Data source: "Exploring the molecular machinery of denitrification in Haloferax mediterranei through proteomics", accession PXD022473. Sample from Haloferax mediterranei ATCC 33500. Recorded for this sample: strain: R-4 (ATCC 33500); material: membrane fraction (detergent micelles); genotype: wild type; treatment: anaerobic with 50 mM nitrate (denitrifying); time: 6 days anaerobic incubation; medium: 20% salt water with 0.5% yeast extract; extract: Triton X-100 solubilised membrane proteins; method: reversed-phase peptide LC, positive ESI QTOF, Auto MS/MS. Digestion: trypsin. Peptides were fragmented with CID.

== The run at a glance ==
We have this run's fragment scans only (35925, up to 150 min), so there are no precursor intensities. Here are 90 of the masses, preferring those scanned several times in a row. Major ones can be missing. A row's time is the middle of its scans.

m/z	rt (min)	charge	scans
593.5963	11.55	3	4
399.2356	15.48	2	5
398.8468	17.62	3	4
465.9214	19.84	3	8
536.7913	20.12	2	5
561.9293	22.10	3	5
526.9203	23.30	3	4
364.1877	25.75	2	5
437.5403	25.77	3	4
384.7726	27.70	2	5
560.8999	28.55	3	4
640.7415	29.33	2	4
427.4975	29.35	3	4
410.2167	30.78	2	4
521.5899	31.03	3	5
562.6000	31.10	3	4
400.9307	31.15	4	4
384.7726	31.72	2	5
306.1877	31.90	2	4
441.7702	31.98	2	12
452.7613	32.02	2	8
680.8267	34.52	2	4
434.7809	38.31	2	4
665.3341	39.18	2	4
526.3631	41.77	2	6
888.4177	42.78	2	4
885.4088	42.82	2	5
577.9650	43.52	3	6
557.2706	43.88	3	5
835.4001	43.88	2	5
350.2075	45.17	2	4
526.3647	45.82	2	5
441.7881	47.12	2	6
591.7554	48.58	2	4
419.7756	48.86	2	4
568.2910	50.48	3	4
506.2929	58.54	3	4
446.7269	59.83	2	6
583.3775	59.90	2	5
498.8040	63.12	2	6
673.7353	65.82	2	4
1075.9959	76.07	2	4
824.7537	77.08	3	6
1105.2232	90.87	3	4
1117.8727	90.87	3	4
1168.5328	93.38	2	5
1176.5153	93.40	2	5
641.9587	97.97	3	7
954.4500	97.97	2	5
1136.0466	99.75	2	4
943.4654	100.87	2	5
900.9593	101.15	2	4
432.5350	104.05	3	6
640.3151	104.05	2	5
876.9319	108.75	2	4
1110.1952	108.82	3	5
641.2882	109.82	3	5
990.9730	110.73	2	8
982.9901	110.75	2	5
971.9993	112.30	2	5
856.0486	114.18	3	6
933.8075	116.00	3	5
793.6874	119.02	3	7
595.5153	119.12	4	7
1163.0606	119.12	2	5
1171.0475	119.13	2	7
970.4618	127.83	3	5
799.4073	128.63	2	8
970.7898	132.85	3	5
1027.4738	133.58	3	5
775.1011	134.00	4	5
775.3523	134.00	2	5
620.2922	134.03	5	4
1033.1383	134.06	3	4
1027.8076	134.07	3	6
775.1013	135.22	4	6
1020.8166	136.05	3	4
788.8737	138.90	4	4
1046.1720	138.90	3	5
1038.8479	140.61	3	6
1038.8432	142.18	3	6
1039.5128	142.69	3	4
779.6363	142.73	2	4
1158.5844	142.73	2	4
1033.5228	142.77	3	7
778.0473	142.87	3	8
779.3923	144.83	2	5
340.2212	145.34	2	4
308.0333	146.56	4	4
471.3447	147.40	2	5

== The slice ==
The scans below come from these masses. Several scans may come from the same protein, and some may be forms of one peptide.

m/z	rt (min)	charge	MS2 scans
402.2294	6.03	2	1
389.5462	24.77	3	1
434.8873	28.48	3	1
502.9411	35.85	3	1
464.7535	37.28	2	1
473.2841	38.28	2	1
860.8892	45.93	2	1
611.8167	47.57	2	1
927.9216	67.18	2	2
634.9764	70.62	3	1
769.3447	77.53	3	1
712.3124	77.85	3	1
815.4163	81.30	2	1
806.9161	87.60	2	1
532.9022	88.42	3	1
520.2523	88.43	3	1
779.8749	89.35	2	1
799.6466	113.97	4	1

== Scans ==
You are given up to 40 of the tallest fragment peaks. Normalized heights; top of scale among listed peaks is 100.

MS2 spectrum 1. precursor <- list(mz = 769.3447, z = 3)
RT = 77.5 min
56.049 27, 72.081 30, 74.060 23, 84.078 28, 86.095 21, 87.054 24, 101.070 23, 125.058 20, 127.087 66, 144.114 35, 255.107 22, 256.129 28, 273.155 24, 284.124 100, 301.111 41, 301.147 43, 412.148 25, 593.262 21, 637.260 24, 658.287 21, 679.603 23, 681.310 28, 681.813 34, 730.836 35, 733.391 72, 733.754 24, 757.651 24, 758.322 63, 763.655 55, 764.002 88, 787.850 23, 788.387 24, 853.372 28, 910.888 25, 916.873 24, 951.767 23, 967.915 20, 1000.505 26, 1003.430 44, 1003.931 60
Peak assignments: 1000.505 y8+, 681.310 y11++, 730.836 y12++, 787.850 y13++, 853.372 y14++, 910.888 y15++, 967.915 y16++, 1003.430 y17++, 301.147 b2+, 284.124 b2-NH3+, 144.114 a1+, 273.155 a2+, 763.655 precursor-NH3+++, 301.111 internal AND, 72.081 Imm-V, 86.095 Imm-L/I, 87.054 Imm-N, 681.813 y11++ M+1, 1003.931 y17++ M+1
Peptide call: K[Carbamyl]EANDMNVDMDAGNWHFLR, 40%
From: Photosynthetic protein synthase I (HFX_1248, I3R401), if the peptide is right

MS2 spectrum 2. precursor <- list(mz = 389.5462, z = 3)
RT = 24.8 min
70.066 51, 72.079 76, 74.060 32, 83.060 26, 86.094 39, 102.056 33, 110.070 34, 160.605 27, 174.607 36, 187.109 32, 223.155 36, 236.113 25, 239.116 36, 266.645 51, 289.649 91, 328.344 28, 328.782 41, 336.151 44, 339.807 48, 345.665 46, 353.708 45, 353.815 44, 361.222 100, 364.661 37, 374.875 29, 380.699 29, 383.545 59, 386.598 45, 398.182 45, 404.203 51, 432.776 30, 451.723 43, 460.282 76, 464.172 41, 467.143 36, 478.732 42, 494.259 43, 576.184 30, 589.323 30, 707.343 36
Peak assignments: none made
Peptide call: no confident match

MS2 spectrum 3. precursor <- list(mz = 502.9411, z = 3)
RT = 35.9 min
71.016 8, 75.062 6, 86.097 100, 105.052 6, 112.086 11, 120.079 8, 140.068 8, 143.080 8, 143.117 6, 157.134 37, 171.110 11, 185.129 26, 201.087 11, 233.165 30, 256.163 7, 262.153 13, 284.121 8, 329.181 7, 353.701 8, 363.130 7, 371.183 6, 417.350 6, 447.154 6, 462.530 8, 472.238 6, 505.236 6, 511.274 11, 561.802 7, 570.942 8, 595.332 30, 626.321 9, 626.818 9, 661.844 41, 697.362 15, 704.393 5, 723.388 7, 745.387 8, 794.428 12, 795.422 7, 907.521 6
Peak assignments: 262.153 y2+, 595.332 y5+, 723.388 y6+, 794.428 y7+, 907.521 y8+, 511.274 y9++, 561.802 y10++, 626.321 y11++, 661.844 y12++, 697.362 y13++, 185.129 b2+, 256.163 b3+, 157.134 a2+, 143.080 internal AA, 201.087 internal AE, 329.181 internal TNL, 86.097 Imm-L/I, 112.086 Imm-R-NH3, 626.818 y11++ M+1
Peptide call: IAAETNLAQPHVSR, 99%
From: Transcriptional regulator (HFX_1482, I3R4N0)

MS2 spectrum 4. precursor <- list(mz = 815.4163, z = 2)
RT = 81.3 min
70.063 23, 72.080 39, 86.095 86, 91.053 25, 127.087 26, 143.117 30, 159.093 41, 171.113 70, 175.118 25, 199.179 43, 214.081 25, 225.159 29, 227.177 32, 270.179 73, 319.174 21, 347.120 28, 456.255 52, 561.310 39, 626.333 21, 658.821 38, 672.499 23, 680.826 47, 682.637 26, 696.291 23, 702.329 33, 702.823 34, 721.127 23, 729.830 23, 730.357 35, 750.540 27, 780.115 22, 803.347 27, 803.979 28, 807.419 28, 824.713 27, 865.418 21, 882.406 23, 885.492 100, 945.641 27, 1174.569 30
Peak assignments: 175.118 y1+, 561.310 y4+, 885.492 y7+, 1174.569 y9+, 680.826 y10++, 730.357 y11++, 171.113 b2+, 270.179 b3+, 456.255 b4+, 143.117 a2+, 70.063 Imm-P, 72.080 Imm-V, 159.093 Imm-W
Peptide call: AVVWC[Carbamidomethyl]EPVQTWVR, 99%
From: Transcriptional regulator (HFX_1482, I3R4N0)

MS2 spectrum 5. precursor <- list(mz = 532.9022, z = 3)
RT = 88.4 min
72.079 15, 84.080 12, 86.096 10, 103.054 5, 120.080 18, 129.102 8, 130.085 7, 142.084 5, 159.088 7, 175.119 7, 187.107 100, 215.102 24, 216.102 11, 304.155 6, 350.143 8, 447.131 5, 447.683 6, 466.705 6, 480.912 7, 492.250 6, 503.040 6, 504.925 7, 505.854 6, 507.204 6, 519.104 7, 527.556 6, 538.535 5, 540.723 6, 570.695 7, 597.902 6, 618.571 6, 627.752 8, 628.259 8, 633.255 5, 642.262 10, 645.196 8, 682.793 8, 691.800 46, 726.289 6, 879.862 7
Peak assignments: none made
Peptide call: no peptide assigned

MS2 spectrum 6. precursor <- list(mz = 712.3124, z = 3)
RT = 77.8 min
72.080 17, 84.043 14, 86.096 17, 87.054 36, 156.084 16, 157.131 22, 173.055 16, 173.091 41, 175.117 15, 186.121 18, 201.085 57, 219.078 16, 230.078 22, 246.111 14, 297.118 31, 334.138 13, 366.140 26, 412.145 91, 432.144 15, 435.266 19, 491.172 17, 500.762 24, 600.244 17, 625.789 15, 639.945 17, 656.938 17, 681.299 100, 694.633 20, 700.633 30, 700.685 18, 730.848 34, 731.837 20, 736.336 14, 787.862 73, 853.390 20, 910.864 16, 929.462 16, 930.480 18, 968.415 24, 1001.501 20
Peak assignments: 175.117 y1+, 435.266 y3+, 929.462 y7+, 500.762 y8++, 681.299 y11++, 730.848 y12++, 787.862 y13++, 853.390 y14++, 201.085 b2+, 297.118 b3-H2O+, 412.145 b4-H2O+, 173.091 a2+, 72.080 Imm-V, 84.043 Imm-E-H2O, 86.096 Imm-L/I, 87.054 Imm-N
Peptide call: EANDMNVDMDAGNWHFLR, 99%
From: Photosynthetic protein synthase I (HFX_1248, I3R401)

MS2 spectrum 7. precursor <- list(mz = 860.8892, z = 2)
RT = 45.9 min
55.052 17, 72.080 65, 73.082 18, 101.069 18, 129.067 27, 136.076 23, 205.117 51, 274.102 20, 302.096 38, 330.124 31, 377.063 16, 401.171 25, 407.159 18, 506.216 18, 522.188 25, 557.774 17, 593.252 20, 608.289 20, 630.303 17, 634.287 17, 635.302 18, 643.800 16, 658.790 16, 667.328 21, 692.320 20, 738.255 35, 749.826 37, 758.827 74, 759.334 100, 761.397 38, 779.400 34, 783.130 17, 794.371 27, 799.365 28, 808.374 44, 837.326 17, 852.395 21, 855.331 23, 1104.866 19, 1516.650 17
Peak assignments: 205.117 y2+, 855.331 y8+, 779.400 b7+, 608.289 b11++, 643.800 b12++, 1516.650 b14+, 758.827 b14++, 837.326 y8-H2O+, 761.397 b7-H2O+, 749.826 b14-H2O++, 799.365 b15-H2O++, 274.102 internal SEG, 302.096 internal ADD, 72.080 Imm-V, 101.069 Imm-Q, 136.076 Imm-Y, 759.334 b14++ M+1
Peptide call: EAQIHSISEGYADDVS, 90%
From: Photosynthetic protein synthase I (HFX_1248, I3R401)

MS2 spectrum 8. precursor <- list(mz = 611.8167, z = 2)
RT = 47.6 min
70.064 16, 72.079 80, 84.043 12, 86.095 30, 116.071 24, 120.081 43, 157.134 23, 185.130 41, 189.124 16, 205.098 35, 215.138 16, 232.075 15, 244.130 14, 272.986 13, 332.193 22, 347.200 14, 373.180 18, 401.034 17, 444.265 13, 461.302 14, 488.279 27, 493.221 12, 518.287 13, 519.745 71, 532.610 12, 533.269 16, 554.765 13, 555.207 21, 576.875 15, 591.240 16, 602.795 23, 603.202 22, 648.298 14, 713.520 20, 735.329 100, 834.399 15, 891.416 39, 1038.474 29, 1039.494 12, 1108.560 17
Peak assignments: 533.269 y5+, 648.298 y6+, 735.329 y7+, 834.399 y8+, 891.416 y9+, 1038.474 y10+, 519.745 y10++, 185.130 b2+, 332.193 b3+, 488.279 b5+, 157.134 a2+, 602.795 precursor-H2O++, 205.098 internal FG, 244.130 internal GVS, 72.079 Imm-V, 84.043 Imm-E-H2O, 86.095 Imm-L/I, 120.081 Imm-F
Peptide call: LAFGVSDTEAGR, 90%
From: Molybdopterin oxidoreductase (moz, I3R6P0)

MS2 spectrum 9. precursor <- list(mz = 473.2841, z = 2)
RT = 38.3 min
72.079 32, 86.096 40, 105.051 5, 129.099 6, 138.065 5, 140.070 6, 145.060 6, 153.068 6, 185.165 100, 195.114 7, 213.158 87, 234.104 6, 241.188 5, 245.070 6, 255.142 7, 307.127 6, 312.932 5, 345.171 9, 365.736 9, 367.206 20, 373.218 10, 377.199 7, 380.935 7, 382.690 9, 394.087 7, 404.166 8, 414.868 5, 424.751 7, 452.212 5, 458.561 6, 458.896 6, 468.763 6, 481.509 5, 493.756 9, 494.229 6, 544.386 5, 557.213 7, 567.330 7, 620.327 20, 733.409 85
Peak assignments: 377.199 y3+, 620.327 y6+, 733.409 y7+, 367.206 y7++, 213.158 b2+, 185.165 a2+, 145.060 internal GS, 72.079 Imm-V, 86.096 Imm-L/I
Peptide call: VILGSVTEK, 85%
From: Universal stress protein (usp22, I3R9Q8)

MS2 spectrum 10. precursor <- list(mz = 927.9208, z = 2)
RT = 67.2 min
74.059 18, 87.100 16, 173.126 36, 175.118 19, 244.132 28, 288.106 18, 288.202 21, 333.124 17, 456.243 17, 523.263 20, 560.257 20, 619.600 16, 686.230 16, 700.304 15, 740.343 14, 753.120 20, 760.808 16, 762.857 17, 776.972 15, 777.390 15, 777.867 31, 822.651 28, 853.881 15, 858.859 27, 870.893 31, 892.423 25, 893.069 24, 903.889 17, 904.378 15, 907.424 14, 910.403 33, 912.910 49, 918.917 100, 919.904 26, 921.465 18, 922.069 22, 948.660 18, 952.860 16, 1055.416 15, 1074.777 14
Peak assignments: none made
Peptide call: unassigned

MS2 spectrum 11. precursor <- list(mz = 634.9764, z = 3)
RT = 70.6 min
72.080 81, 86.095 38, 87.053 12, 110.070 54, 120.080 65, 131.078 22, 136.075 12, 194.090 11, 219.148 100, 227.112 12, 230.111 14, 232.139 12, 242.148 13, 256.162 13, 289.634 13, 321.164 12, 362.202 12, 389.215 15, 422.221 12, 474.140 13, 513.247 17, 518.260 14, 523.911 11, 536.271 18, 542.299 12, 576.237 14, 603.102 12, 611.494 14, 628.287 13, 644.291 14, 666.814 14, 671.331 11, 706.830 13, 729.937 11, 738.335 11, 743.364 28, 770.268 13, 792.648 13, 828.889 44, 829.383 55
Peak assignments: 232.139 y2+, 513.247 y5+, 644.291 y6+, 743.364 y7+, 828.889 y15++, 219.148 a2+, 72.080 Imm-V, 86.095 Imm-L/I, 110.070 Imm-H, 120.080 Imm-F
Peptide call: FVEDNDIDLVVMGSHGR, 90%
From: Universal stress protein (usp22, I3R9Q8)

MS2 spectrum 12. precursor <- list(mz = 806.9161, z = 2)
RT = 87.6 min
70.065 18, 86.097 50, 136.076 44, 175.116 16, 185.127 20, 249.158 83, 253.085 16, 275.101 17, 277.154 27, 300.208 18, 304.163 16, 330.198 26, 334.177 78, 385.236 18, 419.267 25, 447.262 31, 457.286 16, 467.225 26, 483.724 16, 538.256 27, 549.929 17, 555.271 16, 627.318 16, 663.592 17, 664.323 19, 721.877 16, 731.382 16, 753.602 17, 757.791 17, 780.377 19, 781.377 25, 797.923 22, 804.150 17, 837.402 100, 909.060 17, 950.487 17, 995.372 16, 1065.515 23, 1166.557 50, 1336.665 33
Peak assignments: 175.116 y1+, 304.163 y2+, 467.225 y3+, 538.256 y4+, 780.377 y6+, 837.402 y7+, 950.487 y8+, 1065.515 y9+, 1166.557 y10+, 1336.665 y12+, 277.154 b2+, 334.177 b3+, 447.262 b4+, 249.158 a2+, 797.923 precursor-H2O++, 185.127 internal LA, 86.097 Imm-L/I, 136.076 Imm-Y
Peptide call: LYGLTDLGELAYER, 99%
From: Transcriptional regulator (HFX_1482, I3R4N0)

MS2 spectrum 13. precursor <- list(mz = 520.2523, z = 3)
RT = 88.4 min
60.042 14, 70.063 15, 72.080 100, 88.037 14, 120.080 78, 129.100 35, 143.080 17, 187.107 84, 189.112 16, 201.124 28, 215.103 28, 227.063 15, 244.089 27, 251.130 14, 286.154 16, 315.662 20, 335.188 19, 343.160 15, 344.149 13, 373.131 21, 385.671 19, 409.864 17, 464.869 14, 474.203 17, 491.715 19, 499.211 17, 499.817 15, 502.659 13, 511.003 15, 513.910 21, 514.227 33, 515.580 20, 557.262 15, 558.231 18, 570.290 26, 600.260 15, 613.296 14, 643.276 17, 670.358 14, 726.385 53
Peak assignments: 570.290 y4+, 335.188 y5++, 726.385 y6+, 215.103 b2+, 558.231 b5+, 187.107 a2+, 72.080 Imm-V, 120.080 Imm-F
Peptide call: DVVEDQFGVFFEK, 90%
From: Photosynthetic protein synthase I (HFX_1248, I3R401)

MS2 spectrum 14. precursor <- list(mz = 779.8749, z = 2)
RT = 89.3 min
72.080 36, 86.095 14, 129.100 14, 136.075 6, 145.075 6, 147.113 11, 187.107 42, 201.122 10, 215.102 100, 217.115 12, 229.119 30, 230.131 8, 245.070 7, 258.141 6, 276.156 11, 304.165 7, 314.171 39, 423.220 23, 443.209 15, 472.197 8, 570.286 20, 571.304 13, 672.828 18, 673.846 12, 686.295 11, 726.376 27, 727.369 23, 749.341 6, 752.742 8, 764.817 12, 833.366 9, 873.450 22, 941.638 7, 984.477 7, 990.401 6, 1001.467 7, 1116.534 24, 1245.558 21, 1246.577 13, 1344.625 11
The same neutral mass as scan 13, in a different charge state. Recurring here: scan 13's b2+, y4+ and y6+.
Peak assignments: 147.113 y1+, 276.156 y2+, 423.220 y3+, 570.286 y4+, 726.376 y6+, 873.450 y7+, 1116.534 y9+, 1245.558 y10+, 1344.625 y11+, 672.828 y11++, 215.102 b2+, 314.171 b3+, 443.209 b4+, 686.295 b6+, 833.366 b7+, 129.100 y1-H2O+, 258.141 y2-H2O+, 984.477 y8-NH3+, 187.107 a2+, 201.122 internal VE-CO, 229.119 internal VE, 304.165 internal FGV, 72.080 Imm-V
Peptide call: DVVEDQFGVFFEK, 99%
From: Photosynthetic protein synthase I (HFX_1248, I3R401)

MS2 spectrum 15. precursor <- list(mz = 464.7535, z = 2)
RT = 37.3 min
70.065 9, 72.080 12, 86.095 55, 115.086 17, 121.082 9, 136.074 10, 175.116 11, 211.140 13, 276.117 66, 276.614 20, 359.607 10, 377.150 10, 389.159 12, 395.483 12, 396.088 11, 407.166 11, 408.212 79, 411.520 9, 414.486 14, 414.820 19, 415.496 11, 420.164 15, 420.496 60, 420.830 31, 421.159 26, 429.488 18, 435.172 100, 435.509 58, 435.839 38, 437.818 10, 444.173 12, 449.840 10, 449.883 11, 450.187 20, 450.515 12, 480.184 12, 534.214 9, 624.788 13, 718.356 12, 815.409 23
Peak assignments: 718.356 y6+, 815.409 y7+, 408.212 y7++, 211.140 b2+, 70.065 Imm-P, 72.080 Imm-V, 86.095 Imm-L/I
Peptide call: IPLDDEVK, 85%
From: Transcriptional regulator (HFX_1482, I3R4N0)

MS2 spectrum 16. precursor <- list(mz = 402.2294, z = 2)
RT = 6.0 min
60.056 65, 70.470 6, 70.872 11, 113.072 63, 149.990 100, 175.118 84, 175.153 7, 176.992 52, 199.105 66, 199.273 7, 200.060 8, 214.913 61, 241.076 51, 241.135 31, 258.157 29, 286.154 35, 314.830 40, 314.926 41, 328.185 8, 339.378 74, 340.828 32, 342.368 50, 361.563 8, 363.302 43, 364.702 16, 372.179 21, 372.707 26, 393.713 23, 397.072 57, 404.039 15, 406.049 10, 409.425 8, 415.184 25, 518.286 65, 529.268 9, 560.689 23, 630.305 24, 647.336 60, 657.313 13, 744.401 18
Peak assignments: none made
Peptide call: unassigned

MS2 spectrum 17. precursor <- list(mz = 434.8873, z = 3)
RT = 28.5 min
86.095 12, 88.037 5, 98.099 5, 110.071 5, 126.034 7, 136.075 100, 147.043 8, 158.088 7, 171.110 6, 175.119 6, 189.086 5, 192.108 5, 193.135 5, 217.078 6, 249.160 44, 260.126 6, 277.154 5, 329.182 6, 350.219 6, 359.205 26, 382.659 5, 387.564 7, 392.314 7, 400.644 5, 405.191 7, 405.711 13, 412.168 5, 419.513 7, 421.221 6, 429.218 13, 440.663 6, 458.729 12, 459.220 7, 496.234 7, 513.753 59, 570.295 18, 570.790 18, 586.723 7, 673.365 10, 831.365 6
Peak assignments: 175.119 y1+, 359.205 y3+, 673.365 y7+, 405.711 y8++, 513.753 y10++, 570.295 y11++, 277.154 b2+, 831.365 b8+, 249.160 a2+, 86.095 Imm-L/I, 110.071 Imm-H, 136.075 Imm-Y
Peptide call: YLSEHGSGLPSR, 99%
From: Transcriptional regulator (HFX_1482, I3R4N0)

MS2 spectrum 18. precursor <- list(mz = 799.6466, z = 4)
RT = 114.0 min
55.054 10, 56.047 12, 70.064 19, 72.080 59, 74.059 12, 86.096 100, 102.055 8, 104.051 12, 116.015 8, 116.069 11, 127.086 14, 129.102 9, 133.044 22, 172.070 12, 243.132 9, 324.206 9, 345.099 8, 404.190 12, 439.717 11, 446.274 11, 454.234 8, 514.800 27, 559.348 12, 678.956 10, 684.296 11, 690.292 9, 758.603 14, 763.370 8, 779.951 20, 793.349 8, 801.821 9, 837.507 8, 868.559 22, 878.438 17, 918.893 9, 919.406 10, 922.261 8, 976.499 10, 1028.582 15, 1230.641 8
Peak assignments: 446.274 y4+, 559.348 y5+, 868.559 y8+, 1028.582 y9+, 514.800 y9++, 919.406 b8+, 918.893 b15++, 690.292 b17+++, 70.064 Imm-P, 72.080 Imm-V, 74.059 Imm-T, 86.096 Imm-L/I, 104.051 Imm-M, 133.044 Imm-C(cam)
Peptide call: DIDGPHFHTFFFTNC[Carbamidomethyl]MTVC[Carbamidomethyl]PVLISALR, 90%
From: Photosynthetic protein synthase I (HFX_1248, I3R401)

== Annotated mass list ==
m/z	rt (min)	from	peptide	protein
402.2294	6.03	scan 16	unassigned	-
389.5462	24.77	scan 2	unassigned	-
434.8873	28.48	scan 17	YLSEHGSGLPSR	Transcriptional regulator (I3R4N0)
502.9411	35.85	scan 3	IAAETNLAQPHVSR	Transcriptional regulator (I3R4N0)
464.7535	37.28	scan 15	IPLDDEVK	Transcriptional regulator (I3R4N0)
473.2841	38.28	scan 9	VILGSVTEK	usp22
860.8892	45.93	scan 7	EAQIHSISEGYADDVS	Photosynthetic protein synthase I (I3R401)
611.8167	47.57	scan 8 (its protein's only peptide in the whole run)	LAFGVSDTEAGR	moz (rests on one peptide)
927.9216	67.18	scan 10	unassigned	-
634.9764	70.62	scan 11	FVEDNDIDLVVMGSHGR	usp22
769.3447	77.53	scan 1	K[Carbamyl]EANDMNVDMDAGNWHFLR (only a guess)	Photosynthetic protein synthase I (I3R401), if the peptide is right
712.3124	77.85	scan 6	EANDMNVDMDAGNWHFLR	Photosynthetic protein synthase I (I3R401)
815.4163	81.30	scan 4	AVVWC[Carbamidomethyl]EPVQTWVR	Transcriptional regulator (I3R4N0)
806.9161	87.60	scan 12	LYGLTDLGELAYER	Transcriptional regulator (I3R4N0)
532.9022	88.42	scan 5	unassigned	-
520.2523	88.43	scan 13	DVVEDQFGVFFEK	Photosynthetic protein synthase I (I3R401)
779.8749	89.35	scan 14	DVVEDQFGVFFEK	Photosynthetic protein synthase I (I3R401)
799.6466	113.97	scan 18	DIDGPHFHTFFFTNC[Carbamidomethyl]MTVC[Carbamidomethyl]PVLISALR	Photosynthetic protein synthase I (I3R401)

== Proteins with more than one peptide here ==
- Scans 3, 4, 12, 15 and 17: 5 peptides of Transcriptional regulator (HFX_1482, I3R4N0). These scans cover residues 23-48, 72-85, 121-133 and 188-195 of its 225 residues.
- Scans 6, 7, 13, 14 and 18: 4 peptides of Photosynthetic protein synthase I (HFX_1248, I3R401). These scans cover residues 74-116, 135-152 and 161-173 of its 223 residues. Scan 1 may belong here too.
- Scans 9 and 11: 2 peptides of Universal stress protein (usp22, I3R9Q8). These scans cover residues 105-121 and 127-135 of its 154 residues.